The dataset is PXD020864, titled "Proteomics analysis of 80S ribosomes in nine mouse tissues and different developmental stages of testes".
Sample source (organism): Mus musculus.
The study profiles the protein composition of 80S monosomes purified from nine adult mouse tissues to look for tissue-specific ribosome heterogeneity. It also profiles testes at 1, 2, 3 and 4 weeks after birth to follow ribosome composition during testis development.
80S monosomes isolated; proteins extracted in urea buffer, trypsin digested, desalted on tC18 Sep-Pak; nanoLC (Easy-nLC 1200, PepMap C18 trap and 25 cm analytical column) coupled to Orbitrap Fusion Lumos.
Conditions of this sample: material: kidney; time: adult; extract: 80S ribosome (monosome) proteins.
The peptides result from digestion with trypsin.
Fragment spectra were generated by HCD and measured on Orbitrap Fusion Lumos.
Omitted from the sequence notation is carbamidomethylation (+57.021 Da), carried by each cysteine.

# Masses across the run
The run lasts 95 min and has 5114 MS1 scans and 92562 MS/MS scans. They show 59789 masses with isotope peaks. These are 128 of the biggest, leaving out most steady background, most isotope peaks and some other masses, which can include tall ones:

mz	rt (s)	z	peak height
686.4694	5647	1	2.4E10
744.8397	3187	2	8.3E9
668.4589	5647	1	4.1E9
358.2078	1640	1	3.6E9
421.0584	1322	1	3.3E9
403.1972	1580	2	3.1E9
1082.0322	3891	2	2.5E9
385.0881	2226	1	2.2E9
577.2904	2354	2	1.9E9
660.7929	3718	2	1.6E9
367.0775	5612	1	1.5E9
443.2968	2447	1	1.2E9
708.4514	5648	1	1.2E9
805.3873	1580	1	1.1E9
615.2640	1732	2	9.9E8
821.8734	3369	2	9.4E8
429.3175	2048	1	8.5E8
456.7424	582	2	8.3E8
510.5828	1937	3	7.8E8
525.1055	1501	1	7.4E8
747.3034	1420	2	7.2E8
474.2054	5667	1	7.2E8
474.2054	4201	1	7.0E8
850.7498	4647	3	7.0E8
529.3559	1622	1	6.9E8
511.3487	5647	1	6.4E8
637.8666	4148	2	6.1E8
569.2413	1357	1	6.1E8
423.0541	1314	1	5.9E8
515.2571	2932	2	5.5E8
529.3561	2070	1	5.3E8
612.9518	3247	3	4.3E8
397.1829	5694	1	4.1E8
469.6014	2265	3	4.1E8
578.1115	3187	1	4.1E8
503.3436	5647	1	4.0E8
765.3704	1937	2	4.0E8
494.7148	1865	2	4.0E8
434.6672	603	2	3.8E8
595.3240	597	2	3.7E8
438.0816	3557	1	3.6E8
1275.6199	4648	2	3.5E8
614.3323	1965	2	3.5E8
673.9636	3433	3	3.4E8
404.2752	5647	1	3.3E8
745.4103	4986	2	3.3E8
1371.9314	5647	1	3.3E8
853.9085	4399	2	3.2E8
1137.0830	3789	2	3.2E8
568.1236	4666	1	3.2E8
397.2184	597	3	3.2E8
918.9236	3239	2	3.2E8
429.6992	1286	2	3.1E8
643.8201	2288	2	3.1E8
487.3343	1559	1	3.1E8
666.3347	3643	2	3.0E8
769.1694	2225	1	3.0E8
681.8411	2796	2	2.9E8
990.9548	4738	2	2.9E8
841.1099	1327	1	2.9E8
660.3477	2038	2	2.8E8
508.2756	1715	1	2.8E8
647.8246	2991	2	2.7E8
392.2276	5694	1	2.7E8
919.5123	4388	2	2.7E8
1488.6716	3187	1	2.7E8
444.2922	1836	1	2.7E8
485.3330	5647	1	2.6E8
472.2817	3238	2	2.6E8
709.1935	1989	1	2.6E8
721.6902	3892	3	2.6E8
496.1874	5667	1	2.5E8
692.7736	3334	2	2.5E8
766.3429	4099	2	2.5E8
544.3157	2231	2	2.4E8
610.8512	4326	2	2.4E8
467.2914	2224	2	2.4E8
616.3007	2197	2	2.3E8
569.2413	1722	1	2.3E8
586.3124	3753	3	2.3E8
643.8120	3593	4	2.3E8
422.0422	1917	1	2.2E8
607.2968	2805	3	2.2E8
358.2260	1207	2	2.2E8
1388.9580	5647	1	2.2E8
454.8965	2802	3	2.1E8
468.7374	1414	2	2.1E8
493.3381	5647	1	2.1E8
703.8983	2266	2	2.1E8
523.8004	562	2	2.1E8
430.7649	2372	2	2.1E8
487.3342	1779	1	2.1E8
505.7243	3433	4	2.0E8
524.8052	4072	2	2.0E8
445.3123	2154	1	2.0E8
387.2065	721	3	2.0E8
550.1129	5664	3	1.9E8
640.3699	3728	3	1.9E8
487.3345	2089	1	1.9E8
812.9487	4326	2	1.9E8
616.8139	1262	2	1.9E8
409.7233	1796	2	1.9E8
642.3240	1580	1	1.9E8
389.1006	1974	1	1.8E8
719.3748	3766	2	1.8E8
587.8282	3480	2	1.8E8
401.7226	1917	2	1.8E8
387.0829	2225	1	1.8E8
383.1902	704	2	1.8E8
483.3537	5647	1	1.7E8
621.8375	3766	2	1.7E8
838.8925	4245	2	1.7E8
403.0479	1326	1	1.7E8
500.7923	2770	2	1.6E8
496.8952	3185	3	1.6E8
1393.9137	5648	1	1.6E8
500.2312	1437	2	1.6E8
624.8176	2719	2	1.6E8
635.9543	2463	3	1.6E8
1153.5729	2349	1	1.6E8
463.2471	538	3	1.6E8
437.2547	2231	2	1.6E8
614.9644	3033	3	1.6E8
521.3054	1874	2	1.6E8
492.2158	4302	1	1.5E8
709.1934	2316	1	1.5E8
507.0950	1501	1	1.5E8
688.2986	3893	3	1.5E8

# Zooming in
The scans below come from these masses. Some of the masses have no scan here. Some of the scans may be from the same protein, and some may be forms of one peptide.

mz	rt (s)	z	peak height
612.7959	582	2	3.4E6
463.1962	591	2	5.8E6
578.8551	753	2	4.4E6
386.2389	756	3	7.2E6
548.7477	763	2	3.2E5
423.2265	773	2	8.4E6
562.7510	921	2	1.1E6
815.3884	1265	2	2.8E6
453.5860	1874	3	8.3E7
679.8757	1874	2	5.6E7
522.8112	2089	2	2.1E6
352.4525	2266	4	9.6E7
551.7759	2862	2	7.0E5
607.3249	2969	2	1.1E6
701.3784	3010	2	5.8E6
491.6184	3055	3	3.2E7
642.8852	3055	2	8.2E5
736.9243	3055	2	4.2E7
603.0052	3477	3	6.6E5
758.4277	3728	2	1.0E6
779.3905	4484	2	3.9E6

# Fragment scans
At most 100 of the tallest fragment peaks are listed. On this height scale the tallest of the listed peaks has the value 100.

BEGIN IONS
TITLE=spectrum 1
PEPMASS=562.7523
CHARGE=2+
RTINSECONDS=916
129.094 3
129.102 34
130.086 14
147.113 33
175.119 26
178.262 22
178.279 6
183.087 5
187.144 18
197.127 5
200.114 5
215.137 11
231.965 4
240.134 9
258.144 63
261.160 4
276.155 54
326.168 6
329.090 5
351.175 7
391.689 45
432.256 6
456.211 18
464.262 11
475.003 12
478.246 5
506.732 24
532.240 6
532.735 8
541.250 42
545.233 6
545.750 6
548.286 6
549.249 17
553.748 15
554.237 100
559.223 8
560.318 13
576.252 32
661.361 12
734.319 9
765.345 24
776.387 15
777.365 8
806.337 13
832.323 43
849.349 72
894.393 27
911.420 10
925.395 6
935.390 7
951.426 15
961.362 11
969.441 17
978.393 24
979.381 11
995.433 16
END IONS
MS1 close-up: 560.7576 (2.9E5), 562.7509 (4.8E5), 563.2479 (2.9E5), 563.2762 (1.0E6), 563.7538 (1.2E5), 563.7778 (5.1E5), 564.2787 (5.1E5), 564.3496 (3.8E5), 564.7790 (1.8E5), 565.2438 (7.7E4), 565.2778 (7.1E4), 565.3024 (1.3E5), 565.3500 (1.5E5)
Peak annotations: y1 (147.113), y2 (276.155), y5 (549.249), y8 (925.395), b1 (200.114), b4 (576.252), b6 (734.319), b7 (849.349), b8 (978.393), y1-H2O (129.102), y1-NH3 (130.086), y2-H2O (258.144), b4-NH3 (559.223), b7-NH3 (832.323), b8-NH3 (961.362), precursor-H2O^2 (553.748), precursor-NH3^2 (554.237)
What it could be: {"(carb)-RFNDGTDEK": "good, 90%"}

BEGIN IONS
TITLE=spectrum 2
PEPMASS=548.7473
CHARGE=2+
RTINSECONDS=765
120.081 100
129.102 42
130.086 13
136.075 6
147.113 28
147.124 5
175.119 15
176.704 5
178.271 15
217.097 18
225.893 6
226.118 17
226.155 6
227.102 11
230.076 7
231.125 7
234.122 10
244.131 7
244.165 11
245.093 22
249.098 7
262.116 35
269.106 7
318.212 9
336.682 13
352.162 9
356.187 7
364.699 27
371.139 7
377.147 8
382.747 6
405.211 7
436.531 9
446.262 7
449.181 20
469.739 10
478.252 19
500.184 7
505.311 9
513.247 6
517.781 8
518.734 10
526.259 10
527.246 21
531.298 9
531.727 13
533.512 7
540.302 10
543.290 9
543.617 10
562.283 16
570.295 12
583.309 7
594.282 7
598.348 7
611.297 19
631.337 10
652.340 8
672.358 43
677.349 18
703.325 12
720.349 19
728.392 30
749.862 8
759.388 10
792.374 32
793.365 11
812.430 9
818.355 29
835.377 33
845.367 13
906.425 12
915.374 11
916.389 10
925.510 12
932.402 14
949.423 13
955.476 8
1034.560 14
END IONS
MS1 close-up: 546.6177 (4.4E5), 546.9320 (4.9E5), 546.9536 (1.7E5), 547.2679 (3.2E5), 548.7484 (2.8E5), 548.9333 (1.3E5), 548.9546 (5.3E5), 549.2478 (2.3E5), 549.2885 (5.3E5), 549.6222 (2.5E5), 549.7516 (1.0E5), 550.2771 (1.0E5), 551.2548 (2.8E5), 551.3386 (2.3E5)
Peak annotations: y1 (147.113), y2 (318.212), y4 (562.283), y6 (720.349), y7 (835.377), y8 (949.423), b2 (262.116), b3 (377.147), y1-H2O (129.102), y1-NH3 (130.086), y6-NH3 (703.325), y6-NH3^2 (352.162), y7-NH3 (818.355), y8-NH3 (932.402), b2-NH3 (245.093), a2 (234.122), F immonium (120.081)
What it could be: {"FNDGTDEK(carb)K": "good, 90%"}

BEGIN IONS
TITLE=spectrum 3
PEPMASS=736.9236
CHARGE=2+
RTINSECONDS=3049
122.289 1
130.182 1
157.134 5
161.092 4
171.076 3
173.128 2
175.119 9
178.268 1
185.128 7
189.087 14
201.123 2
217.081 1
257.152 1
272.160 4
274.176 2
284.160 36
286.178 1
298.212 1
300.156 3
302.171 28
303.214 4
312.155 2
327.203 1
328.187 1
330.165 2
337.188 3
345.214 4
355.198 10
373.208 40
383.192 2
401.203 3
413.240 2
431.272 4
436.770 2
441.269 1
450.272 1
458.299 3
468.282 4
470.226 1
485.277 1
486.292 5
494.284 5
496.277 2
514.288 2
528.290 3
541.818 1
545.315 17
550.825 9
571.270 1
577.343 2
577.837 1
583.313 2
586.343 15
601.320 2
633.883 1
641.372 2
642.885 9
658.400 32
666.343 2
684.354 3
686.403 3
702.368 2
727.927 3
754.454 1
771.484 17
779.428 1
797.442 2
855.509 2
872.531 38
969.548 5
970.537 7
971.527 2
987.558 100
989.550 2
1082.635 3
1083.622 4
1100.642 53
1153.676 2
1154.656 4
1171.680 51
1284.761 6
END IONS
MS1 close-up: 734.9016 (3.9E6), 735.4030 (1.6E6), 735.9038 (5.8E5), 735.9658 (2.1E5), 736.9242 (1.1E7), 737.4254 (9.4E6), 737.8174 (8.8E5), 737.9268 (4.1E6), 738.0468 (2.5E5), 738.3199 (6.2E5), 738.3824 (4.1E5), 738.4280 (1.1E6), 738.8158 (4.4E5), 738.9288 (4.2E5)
Peak annotations: y1 (175.119), y2 (303.214), y3 (431.272), y4 (545.315), y5 (658.400), y6 (771.484), y7 (872.531), y7^2 (436.770), y8 (987.558), y8^2 (494.284), y9 (1100.642), y9^2 (550.825), y10 (1171.680), y10^2 (586.343), y11 (1284.761), y11^2 (642.885), y12^2 (686.403), b2 (189.087), b3 (302.171), b4 (373.208), b5 (486.292), b6 (601.320), b7 (702.368), y4-NH3 (528.290), y5-NH3 (641.372), y6-NH3 (754.454), y7-NH3 (855.509), y8-H2O (969.548), y8-NH3 (970.537), y8-H2O^2 (485.277), y9-H2O (1082.635), y9-NH3 (1083.622), y9-H2O^2 (541.818), y10-H2O (1153.676), y10-NH3 (1154.656), y10-H2O^2 (577.343), y11-H2O^2 (633.883), b2-H2O (171.076), b3-H2O (284.160), b4-H2O (355.198), b5-H2O (468.282), b6-H2O (583.313), b7-H2O (684.354), b8-H2O (797.442), a2 (161.092), a3 (274.176), a4 (345.214), a5 (458.299), precursor-H2O^2 (727.927), int. IA-CO (157.134), int. SI-CO (173.128), int. IA (185.128), int. SI (201.123), int. DT (217.081), int. SIA (272.160), int. IAI (298.212), int. AID (300.156), int. IDT-H2O (312.155), int. IDT (330.165), int. AIDT (401.203), int. IAID (413.240)
What it could be: {"TSIAIDTIINQKR": "firm, 99%"}

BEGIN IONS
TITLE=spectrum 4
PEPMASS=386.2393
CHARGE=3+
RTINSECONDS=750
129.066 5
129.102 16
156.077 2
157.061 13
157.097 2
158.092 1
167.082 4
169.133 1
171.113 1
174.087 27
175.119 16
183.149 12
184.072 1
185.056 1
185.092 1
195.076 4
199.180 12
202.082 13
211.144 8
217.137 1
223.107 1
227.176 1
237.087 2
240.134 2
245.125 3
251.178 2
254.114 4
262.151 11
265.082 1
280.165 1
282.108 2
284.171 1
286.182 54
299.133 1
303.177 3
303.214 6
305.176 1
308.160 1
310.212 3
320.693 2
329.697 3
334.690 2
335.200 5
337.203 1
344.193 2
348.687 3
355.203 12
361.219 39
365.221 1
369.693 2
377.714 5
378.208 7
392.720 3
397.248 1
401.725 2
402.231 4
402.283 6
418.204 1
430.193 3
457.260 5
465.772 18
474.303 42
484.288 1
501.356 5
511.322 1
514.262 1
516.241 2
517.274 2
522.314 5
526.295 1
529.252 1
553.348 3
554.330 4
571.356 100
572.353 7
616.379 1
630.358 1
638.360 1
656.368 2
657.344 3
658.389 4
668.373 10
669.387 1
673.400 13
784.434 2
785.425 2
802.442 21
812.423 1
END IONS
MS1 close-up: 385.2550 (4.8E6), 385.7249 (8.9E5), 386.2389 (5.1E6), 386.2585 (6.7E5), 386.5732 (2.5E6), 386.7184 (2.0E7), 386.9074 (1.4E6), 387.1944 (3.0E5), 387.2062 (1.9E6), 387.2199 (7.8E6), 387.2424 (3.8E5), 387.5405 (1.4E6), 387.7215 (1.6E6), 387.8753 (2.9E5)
Peak annotations: y1 (175.119), y2 (303.214), y3 (402.283), y4 (501.356), y4^2 (251.178), y5 (616.379), y6 (673.400), y6^2 (337.203), y7 (802.442), y7^2 (401.725), y8^2 (465.772), y9^2 (522.314), b2 (227.176), b6 (656.368), y1-NH3 (158.092), y7-H2O (784.434), y7-H2O^2 (392.720), y8-NH3^2 (457.260), b3-H2O^2 (169.133), a2 (199.180), int. KEGD (430.193)
What it could be: {"LIKEGDVVKR": "firm, 99%"}
Likely also present: NSPLVSR (2+, m/z 386.72): b2 (202.082), y2 (262.151), b3 (299.133), y3 (361.219), y4 (474.303), y5 (571.356), y6 (658.389)

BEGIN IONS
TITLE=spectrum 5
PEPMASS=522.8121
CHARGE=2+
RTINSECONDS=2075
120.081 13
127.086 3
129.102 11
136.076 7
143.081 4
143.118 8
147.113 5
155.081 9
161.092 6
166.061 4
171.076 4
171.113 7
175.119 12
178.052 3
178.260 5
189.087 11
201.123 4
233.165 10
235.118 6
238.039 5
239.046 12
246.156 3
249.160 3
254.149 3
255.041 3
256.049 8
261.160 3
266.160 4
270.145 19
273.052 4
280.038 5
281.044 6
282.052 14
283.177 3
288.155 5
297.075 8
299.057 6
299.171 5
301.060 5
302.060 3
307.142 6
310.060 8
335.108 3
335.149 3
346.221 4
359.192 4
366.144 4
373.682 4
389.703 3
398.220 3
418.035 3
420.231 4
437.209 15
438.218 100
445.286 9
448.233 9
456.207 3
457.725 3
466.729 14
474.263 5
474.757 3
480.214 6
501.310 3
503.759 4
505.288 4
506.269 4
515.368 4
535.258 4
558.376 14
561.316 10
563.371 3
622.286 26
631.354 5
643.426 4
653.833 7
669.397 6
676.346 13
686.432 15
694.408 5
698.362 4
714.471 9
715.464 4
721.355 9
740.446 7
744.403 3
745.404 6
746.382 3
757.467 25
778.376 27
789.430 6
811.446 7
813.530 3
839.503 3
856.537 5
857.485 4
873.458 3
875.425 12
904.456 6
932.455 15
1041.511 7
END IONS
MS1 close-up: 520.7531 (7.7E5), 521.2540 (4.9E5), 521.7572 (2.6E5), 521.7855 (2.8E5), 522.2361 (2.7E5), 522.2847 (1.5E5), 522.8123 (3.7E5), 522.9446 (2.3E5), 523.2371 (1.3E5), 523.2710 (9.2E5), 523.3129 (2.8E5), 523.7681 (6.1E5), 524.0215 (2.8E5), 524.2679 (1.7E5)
Peak annotations: y1 (175.119), y2 (346.221), y3 (445.286), y4 (558.376), y5 (686.432), y6 (757.467), y7 (856.537), b2 (189.087), b3 (288.155), b4 (359.192), y6-NH3 (740.446), y7-NH3 (839.503), b2-H2O (171.076), b3-H2O (270.145), a2 (161.092)
What it could be: {"STVAQLVK(carb)R": "good, 90%"}

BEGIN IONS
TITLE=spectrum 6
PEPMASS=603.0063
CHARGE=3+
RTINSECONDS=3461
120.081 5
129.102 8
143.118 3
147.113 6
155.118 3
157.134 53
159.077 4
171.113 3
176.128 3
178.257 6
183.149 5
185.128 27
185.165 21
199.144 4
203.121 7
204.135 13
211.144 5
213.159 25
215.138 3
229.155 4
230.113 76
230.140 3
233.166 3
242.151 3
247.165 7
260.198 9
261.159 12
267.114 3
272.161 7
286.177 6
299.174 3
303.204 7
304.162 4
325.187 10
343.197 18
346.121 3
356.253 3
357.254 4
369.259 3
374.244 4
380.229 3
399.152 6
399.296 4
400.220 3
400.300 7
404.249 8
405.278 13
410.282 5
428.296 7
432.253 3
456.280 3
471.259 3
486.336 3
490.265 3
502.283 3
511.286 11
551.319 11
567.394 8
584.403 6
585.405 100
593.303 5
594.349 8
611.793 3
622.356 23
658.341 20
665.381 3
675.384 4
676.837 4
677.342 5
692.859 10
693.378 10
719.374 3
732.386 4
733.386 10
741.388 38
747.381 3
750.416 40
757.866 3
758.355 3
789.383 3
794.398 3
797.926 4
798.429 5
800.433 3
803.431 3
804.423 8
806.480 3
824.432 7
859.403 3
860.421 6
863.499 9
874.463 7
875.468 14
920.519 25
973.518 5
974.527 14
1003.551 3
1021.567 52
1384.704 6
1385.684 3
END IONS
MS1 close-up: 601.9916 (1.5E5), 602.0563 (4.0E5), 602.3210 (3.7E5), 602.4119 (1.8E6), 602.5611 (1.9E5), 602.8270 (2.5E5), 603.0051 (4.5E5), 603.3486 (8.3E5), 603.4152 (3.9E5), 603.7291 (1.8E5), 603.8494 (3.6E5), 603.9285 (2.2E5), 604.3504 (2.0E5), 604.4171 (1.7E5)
Peak annotations: y1 (147.113), y2 (260.198), y6 (658.341), y7 (789.383), y8 (860.421), y9 (973.518), y13 (1384.704), y13^2 (692.859), y14^2 (741.388), y15^2 (797.926), b2 (213.159), y1-H2O (129.102), y14-H2O^2 (732.386), a2 (185.165), y15^2 isotope (798.429)
What it could be: {"VILPPGKELAMPGEDLK": "firm, 99%"}
Likely also present: AITGIQAFTVGK (2+, m/z 603.35): b2 (185.128), y2 (204.135), b3 (286.177), y3 (303.204), b4 (343.197), y4 (404.249), b5 (456.280), y5 (551.319), y6 (622.356), y7 (750.416), y8 (863.499), y9 (920.519), y10 (1021.567)

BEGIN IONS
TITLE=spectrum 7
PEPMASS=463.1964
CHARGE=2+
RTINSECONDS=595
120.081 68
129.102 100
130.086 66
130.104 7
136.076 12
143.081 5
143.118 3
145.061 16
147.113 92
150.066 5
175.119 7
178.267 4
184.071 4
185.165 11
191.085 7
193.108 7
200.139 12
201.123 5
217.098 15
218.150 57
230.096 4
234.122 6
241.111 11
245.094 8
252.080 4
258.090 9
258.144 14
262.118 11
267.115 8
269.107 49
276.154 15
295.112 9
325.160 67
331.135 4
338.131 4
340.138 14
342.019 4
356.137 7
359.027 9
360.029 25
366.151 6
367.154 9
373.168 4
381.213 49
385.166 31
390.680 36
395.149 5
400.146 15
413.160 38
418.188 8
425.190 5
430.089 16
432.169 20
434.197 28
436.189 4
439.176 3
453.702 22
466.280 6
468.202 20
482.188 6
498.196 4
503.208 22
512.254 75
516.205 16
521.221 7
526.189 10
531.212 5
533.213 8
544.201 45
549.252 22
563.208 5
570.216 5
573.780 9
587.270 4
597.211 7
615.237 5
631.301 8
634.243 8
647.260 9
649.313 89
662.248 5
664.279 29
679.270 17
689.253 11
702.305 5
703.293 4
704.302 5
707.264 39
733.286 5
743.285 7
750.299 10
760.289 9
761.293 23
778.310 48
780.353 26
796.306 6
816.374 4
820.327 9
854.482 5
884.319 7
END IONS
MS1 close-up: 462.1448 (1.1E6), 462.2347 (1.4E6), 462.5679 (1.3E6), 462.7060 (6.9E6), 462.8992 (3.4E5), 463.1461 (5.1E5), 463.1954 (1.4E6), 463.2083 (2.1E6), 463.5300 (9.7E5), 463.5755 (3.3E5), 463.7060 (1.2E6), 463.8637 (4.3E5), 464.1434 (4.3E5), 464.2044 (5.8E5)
Compared with scan 2, this peptide measures about 171.10 Da lighter. The peaks in common include that scan's b2 and y1. Shifted by that mass: scan 2's y6 to 549.252 (y5 here), y7 to 664.279 (y6 here).
Peak annotations: y1 (147.113), y2 (276.154), y5 (549.252), y6 (664.279), b2 (262.118), y1-H2O (129.102), y1-NH3 (130.086), y2-H2O (258.144), y3-H2O (373.168), y7-NH3 (761.293), b2-NH3 (245.094), a2 (234.122), F immonium (120.081), y1-H2O isotope (130.104)
What it could be: {"FNDGTDEK": "firm, 99%"}

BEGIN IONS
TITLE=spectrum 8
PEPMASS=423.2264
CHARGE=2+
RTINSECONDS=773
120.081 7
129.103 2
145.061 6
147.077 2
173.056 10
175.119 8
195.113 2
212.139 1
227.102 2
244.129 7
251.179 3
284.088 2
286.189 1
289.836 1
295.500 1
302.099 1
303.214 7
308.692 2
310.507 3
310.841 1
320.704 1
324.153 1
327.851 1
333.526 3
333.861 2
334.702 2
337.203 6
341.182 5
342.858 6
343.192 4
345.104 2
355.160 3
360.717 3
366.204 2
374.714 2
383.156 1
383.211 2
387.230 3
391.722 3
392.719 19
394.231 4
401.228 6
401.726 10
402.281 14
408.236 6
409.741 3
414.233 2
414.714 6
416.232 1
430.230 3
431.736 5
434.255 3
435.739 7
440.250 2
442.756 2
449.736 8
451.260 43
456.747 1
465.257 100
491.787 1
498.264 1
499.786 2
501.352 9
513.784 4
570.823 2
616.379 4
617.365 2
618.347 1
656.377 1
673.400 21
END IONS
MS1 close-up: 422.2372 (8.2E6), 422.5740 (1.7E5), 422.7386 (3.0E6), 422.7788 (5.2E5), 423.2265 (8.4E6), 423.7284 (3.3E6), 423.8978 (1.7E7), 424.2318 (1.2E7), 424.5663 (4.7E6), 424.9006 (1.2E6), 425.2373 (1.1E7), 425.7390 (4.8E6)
Relative to scan 4, this peptide measures about 311.26 Da lighter. The peaks in common include scan 4's y1, y2, y3, y4, y4^2, y5, y6 and y6^2. Shifted by that mass: that scan's b6 to 345.104 (b3 here).
Peak annotations: y1 (175.119), y2 (303.214), y3 (402.281), y4 (501.352), y4^2 (251.179), y5 (616.379), y5^2 (308.692), y6 (673.400), y6^2 (337.203), b1 (173.056), b3 (345.104), y2-NH3 (286.189), y6-NH3 (656.377), a1 (145.061), precursor-NH3^2 (414.714)
What it could be: {"(carb)-EGDVVKR": "good, 90%"}

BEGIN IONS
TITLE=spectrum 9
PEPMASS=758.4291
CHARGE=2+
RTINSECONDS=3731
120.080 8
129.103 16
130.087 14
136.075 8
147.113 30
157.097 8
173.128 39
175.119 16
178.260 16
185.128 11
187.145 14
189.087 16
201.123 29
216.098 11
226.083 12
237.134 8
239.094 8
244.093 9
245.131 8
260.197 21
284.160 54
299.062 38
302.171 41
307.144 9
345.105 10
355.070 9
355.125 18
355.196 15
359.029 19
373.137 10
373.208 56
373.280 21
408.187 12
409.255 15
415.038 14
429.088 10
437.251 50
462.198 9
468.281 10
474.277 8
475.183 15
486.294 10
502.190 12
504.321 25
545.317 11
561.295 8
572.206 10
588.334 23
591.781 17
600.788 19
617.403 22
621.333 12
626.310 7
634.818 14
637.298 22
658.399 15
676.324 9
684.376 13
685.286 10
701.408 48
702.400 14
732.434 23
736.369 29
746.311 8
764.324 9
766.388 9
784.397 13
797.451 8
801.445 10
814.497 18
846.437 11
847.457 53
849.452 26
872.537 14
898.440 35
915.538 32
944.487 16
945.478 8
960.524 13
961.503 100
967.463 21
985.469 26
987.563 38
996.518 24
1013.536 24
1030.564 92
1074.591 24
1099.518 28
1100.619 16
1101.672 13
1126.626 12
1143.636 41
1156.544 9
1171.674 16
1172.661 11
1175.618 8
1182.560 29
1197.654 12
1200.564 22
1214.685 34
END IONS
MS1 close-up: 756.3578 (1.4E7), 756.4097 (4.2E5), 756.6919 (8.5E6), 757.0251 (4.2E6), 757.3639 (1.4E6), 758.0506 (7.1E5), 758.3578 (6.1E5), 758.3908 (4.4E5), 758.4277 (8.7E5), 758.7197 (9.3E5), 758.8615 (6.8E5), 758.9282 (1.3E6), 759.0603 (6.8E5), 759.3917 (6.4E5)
Against scan 3, the neutral mass is about 43.01 Da heavier. The peaks in common include that scan's b2, b3, b4, b5 and y1. Shifted by that mass: scan 3's y3 to 474.277, y5 to 701.408, y6 to 814.497, y7 to 915.538, y8 to 1030.564.
Peak annotations: y1 (175.119), y3 (474.277), y5 (701.408), y6 (814.497), y7 (915.538), y8 (1030.564), y9 (1143.636), y10 (1214.685), b2 (189.087), b3 (302.171), b4 (373.208), b5 (486.294), y5-NH3 (684.376), y8-NH3 (1013.536), y9-NH3 (1126.626), y10-NH3 (1197.654), b3-H2O (284.160), b4-H2O (355.196), b5-H2O (468.281)
What it could be: {"TSIAIDTIINQK(carb)R": "good, 90%"}

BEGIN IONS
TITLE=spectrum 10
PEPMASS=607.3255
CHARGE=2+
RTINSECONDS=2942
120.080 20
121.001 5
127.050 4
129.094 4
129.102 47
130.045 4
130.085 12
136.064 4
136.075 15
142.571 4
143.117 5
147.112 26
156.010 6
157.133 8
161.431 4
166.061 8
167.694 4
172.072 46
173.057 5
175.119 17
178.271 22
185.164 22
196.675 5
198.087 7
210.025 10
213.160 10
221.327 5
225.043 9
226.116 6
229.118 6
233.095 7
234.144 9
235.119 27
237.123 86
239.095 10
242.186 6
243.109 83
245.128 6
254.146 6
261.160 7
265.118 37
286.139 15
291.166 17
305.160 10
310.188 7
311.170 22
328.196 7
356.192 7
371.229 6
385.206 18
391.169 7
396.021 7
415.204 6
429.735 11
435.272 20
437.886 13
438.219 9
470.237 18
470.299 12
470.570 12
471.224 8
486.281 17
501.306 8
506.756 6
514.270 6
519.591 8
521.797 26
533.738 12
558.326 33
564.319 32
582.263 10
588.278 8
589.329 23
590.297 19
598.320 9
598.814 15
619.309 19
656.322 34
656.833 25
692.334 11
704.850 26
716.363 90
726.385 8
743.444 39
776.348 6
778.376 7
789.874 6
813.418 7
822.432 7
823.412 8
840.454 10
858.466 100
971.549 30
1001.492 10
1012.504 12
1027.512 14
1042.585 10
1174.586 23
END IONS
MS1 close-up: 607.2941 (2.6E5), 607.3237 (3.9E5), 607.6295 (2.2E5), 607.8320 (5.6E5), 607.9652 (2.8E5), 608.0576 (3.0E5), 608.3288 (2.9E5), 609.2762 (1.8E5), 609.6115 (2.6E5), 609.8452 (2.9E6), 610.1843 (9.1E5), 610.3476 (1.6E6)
Peak annotations: y1 (147.112), y2 (234.144), y3 (291.166), y5 (501.306), y6 (558.326), y8 (743.444), y9 (858.466), y9^2 (429.735), y10 (971.549), y10^2 (486.281), y11 (1042.585), y11^2 (521.797), b2 (172.072), b3 (243.109), b4 (356.192), b5 (471.224), y1-H2O (129.102), y1-NH3 (130.085), y9-H2O (840.454), a4 (328.196), precursor-H2O^2 (598.320), precursor-NH3^2 (598.814), int. IDG (286.139)
What it could be: {"GNAIDGKGPIGSK": "good, 90%"}

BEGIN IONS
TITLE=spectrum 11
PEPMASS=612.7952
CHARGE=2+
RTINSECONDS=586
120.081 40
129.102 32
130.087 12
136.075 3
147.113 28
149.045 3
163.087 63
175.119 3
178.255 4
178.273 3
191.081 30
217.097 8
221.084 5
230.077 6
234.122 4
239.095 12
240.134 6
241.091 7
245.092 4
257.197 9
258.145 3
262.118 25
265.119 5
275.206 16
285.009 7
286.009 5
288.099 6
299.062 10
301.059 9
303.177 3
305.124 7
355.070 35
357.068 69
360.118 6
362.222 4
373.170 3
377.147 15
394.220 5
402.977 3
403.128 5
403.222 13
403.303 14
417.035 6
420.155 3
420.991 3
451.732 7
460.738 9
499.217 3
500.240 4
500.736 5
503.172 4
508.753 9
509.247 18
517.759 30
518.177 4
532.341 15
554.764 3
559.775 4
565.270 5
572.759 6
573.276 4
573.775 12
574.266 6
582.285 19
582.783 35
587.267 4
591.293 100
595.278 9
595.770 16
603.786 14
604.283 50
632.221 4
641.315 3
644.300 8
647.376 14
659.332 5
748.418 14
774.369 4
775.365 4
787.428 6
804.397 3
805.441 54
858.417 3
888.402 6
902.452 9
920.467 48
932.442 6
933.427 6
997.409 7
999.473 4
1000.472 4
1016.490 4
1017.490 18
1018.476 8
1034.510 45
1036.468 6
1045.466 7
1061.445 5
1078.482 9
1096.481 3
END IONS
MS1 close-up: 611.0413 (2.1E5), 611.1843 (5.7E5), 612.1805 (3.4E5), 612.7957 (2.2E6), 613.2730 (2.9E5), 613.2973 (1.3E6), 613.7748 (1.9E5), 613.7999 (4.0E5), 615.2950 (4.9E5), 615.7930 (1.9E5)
Peak annotations: y1 (147.113), y2 (275.206), y3 (403.303), y4 (532.341), y5 (647.376), y6 (748.418), y7 (805.441), y7^2 (403.222), y8 (920.467), y8^2 (460.738), y9 (1034.510), y9^2 (517.759), b1 (191.081), b2 (305.124), b3 (420.155), b9 (1078.482), y1-H2O (129.102), y1-NH3 (130.087), y2-H2O (257.197), y7-H2O (787.428), y7-H2O^2 (394.220), y8-H2O (902.452), y8-H2O^2 (451.732), y9-NH3 (1017.490), y9-H2O^2 (508.753), y9-NH3^2 (509.247), b2-NH3 (288.099), b3-NH3 (403.128), b9-NH3 (1061.445), a1 (163.087), precursor-H2O^2 (603.786), precursor-NH3^2 (604.283), int. ND (230.077), int. EK-H2O (240.134), int. EK (258.145), int. DEK (373.170), F immonium (120.081)
What it could be: {"(carb)-FNDGTDEKKK": "tentative, 50%"}

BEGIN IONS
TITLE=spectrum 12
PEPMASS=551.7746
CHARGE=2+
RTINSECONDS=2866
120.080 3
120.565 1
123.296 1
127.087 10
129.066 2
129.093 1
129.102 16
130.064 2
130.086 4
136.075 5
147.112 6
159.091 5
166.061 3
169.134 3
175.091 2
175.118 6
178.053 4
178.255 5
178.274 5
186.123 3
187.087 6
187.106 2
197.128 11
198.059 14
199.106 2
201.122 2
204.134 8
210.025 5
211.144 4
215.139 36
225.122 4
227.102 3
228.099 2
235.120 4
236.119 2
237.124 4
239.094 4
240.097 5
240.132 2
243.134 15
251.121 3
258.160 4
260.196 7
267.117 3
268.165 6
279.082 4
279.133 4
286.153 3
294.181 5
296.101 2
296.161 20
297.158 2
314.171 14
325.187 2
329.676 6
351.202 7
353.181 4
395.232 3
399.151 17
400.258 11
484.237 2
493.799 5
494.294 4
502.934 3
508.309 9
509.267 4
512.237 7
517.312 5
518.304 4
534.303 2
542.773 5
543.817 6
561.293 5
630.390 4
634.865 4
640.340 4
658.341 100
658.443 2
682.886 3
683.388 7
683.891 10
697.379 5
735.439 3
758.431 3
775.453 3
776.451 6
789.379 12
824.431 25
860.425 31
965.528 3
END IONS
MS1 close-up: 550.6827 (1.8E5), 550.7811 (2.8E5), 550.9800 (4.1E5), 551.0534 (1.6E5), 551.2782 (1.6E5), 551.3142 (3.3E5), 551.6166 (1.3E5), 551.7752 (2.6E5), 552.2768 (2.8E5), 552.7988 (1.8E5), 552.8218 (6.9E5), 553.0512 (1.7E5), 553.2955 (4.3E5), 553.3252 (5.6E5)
Compared with scan 6, this peptide measures about 704.46 Da lighter. Shared peaks include that scan's y1, y2, y6, y7 and y8.
Peak annotations: y1 (147.112), y2 (260.196), y5 (561.293), y6 (658.341), y6^2 (329.676), y7 (789.379), y8 (860.425), b2 (243.134), b3 (314.171), y1-H2O (129.102), y1-NH3 (130.086), y6-H2O (640.340), b2-H2O (225.122), b3-H2O (296.161), a2 (215.139), precursor-H2O^2 (542.773), int. PGED (399.151), int. PGEDL (512.237)
What it could be: {"ELAMPGEDLK": "firm, 99%"}

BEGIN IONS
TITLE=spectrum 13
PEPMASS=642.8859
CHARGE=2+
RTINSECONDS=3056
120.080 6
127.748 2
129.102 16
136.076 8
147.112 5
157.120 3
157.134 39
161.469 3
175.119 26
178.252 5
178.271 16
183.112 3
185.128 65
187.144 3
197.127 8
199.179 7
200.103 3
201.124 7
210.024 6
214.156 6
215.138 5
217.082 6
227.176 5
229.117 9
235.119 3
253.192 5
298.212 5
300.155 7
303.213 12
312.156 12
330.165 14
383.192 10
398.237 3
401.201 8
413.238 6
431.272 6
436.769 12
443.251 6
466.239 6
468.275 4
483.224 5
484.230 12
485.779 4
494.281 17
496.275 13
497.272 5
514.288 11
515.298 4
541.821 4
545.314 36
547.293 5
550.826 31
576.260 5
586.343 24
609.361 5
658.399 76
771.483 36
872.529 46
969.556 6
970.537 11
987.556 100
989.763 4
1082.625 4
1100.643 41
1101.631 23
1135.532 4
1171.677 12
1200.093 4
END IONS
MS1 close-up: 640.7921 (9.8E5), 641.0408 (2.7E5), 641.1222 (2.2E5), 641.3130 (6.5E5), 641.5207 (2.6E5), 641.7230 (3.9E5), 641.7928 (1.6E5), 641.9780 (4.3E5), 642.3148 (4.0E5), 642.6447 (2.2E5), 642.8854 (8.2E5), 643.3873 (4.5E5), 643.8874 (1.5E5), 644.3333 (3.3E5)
Compared with scan 3, this peptide measures about 188.08 Da lighter. The two peak together, so the shorter may have broken off the longer in the ion source. Shared peaks include scan 3's y7, y7^2, y8, y8^2, y9, y9^2, y10 and y10^2. Moved by the same mass: scan 3's b4 to 185.128 (b2 here), b5 to 298.212 (b3 here), b6 to 413.238 (b4 here), b7 to 514.288 (b5 here).
Peak annotations: y1 (175.119), y2 (303.213), y3 (431.272), y4 (545.314), y5 (658.399), y6 (771.483), y7 (872.529), y7^2 (436.769), y8 (987.556), y8^2 (494.281), y9 (1100.643), y9^2 (550.826), y10 (1171.677), y10^2 (586.343), b2 (185.128), b3 (298.212), b4 (413.238), b5 (514.288), y8-NH3 (970.537), y9-H2O (1082.625), y9-H2O^2 (541.821), b5-H2O (496.275), b6-H2O (609.361), a2 (157.134), int. TI-CO (187.144), int. TI-H2O (197.127), int. II-CO (199.179), int. ID-CO (201.124), int. TI (215.138), int. DT (217.082), int. II (227.176), int. ID (229.117), int. AID (300.155), int. IDT-H2O (312.156), int. IDT (330.165), int. AIDT (401.201), int. IDTI (443.251)
What it could be: {"IAIDTIINQKR": "firm, 99%"}

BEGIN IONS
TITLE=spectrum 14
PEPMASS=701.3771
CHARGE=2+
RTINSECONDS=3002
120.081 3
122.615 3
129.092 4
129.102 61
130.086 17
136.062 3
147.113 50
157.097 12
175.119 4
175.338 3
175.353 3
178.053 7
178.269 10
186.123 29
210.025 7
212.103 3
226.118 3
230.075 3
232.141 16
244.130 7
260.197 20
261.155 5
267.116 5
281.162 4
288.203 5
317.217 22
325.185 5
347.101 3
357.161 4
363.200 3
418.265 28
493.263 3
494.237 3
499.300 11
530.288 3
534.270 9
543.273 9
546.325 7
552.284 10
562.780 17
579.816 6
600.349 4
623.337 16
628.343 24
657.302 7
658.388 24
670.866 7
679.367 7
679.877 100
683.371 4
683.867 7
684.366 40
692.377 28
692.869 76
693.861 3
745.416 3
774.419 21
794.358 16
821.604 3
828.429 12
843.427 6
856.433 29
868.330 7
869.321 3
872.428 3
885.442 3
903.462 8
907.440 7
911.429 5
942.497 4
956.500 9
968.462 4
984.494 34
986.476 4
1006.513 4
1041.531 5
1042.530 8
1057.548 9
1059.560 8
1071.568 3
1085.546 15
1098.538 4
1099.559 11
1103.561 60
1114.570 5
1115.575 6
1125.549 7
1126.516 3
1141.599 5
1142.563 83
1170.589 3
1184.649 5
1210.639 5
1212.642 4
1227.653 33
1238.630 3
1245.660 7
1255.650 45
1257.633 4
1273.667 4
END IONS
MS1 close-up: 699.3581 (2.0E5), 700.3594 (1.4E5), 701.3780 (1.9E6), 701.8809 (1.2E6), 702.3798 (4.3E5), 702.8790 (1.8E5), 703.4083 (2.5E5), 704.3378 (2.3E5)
Peak annotations: y1 (147.113), y2 (260.197), y3 (317.217), y4 (418.265), y5 (546.325), y7 (774.419), y8 (903.462), y9 (1059.560), y9^2 (530.288), y10^2 (579.816), y11 (1245.660), y11^2 (623.337), b1 (157.097), b2 (244.130), b4 (499.300), b5 (628.343), b6^2 (363.200), b7 (856.433), b8 (984.494), b9 (1085.546), b9^2 (543.273), b10 (1142.563), b11 (1255.650), y1-NH3 (130.086), y8-H2O (885.442), y9-NH3 (1042.530), y10-NH3 (1141.599), y11-H2O (1227.653), b2-H2O (226.118), b3-H2O (325.185), b9-H2O^2 (534.270), b10-NH3 (1125.549), b10-H2O^2 (562.780), b11-NH3 (1238.630), a1 (129.102), a5 (600.349), a8 (956.500), a9 (1057.548), a10 (1114.570), precursor-H2O^2 (692.377), precursor-NH3^2 (692.869), int. PMQ (357.161), a10 isotope (1115.575)
What it could be: {"(carb)-ISVREPMQTGIK": "good, 85%"}

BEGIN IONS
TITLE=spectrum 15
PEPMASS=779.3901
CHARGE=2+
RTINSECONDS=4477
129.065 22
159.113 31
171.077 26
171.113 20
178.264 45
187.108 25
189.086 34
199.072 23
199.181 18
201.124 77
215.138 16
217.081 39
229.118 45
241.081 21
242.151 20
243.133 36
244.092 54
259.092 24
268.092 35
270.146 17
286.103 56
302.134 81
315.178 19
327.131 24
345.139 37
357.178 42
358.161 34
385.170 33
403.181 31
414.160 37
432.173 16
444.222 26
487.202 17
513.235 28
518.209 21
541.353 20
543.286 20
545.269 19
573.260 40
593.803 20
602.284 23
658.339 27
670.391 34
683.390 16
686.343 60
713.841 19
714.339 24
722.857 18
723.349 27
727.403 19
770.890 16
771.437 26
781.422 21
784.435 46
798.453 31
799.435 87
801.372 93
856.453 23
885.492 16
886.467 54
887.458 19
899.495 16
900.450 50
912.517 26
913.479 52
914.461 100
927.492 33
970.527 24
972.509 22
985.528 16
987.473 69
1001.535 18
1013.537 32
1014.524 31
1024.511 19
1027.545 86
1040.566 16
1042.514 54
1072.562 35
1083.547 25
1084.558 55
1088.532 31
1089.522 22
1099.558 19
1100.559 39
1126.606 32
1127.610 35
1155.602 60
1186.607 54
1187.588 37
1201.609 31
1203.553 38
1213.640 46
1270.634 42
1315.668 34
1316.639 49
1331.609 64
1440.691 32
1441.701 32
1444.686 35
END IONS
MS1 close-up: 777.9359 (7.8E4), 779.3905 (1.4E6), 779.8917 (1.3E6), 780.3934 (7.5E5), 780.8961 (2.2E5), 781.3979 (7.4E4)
Peak annotations: y3 (315.178), y4 (444.222), y5 (573.260), y6 (686.343), y7 (801.372), y8 (900.450), y9 (987.473), y10 (1088.532), y11 (1203.553), y11^2 (602.284), y13 (1331.609), y14 (1444.686), y14^2 (722.857), b7 (658.339), b10 (985.528), y14-H2O^2 (713.841), y14-NH3^2 (714.339), a2 (199.181), precursor-NH3^2 (770.890)
What it could be: {"ILGADTSVDLEET(-h2o)GR": "good, 85%"}

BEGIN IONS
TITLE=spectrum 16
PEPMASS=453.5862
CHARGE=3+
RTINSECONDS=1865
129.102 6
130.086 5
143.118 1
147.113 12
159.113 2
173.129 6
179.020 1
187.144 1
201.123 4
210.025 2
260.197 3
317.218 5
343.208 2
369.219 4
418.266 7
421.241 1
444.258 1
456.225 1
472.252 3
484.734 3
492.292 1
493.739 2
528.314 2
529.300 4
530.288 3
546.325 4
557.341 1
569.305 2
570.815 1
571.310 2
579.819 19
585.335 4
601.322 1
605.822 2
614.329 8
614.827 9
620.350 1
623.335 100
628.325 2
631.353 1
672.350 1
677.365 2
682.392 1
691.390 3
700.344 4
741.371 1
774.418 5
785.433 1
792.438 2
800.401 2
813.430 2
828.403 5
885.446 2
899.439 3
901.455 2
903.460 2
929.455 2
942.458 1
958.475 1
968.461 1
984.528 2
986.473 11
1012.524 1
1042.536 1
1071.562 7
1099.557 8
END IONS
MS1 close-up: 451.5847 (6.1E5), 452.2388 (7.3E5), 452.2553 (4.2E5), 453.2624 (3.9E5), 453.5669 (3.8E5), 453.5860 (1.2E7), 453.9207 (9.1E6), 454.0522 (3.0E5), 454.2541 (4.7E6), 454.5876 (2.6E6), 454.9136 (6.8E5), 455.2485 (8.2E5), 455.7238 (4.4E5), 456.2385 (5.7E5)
Compared with scan 14, this peptide measures about 43.00 Da lighter. The peaks in common include scan 14's y3, y4, y5, y7, y8, y9^2, y10^2 and y11^2. Shifted by that mass: that scan's b2 to 201.123, b5 to 585.335, b7 to 813.430, b9 to 1042.536, b10 to 1099.557.
Peak annotations: y1 (147.113), y2 (260.197), y3 (317.218), y3^2 (159.113), y4 (418.266), y5 (546.325), y6 (677.365), y7 (774.418), y8 (903.460), y9^2 (530.288), y10^2 (579.819), y11^2 (623.335), b2 (201.123), b5 (585.335), b6 (682.392), b7 (813.430), b9 (1042.536), b10 (1099.557), y1-H2O (129.102), y1-NH3 (130.086), y5-H2O (528.314), y5-NH3 (529.300), y8-H2O (885.446), y10-H2O^2 (570.815), y10-NH3^2 (571.310), y11-H2O^2 (614.329), y11-NH3^2 (614.827), a2 (173.129), a5 (557.341), a7 (785.433), a10 (1071.562), int. SVR (343.208), int. SVRE (472.252)
What it could be: {"ISVREPMQTGIK": "firm, 99%"}

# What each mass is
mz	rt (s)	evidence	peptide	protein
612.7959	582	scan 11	(carb)-FNDGTDEKKK (uncertain)	Atp5f1a, if the peptide is right
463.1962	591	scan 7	FNDGTDEK	Atp5f1a
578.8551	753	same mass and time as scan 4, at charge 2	LIKEGDVVKR	Atp5f1a
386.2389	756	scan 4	LIKEGDVVKR	Atp5f1a
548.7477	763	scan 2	FNDGTDEK(carb)K	Atp5f1a
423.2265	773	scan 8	(carb)-EGDVVKR	Atp5f1a
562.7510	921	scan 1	(carb)-RFNDGTDEK	Atp5f1a
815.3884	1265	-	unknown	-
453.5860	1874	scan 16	ISVREPMQTGIK	Atp5f1a
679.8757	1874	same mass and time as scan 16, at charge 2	ISVREPMQTGIK	Atp5f1a
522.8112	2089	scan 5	STVAQLVK(carb)R	Atp5f1a
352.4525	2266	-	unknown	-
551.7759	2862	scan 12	ELAMPGEDLK	Tufm
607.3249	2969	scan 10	GNAIDGKGPIGSK	Atp5f1a
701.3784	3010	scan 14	(carb)-ISVREPMQTGIK	Atp5f1a
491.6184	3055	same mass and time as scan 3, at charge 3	TSIAIDTIINQKR	Atp5f1a
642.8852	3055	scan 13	IAIDTIINQKR	Atp5f1a
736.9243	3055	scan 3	TSIAIDTIINQKR	Atp5f1a
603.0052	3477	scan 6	VILPPGKELAMPGEDLK	Tufm
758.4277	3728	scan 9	TSIAIDTIINQK(carb)R	Atp5f1a
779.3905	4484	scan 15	ILGADTSVDLEET(-h2o)GR	Atp5f1a

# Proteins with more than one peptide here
- Scans 1, 2, 3, 4, 5, 7, 8, 9, 10, 13, 14, 15 and 16: 11 peptides of ATP synthase F(1) complex subunit alpha, mitochondrial (Atp5f1a, Q03265). These scans cover residues 59-73, 124-133, 155-167, 183-194, 219-240 and 254-262 of its 553 residues. Scan 11 may belong here too.
- Scans 6 and 12: 2 peptides of Elongation factor Tu, mitochondrial (Tufm, Q8BFR5). These scans cover residues 389-405 of its 452 residues.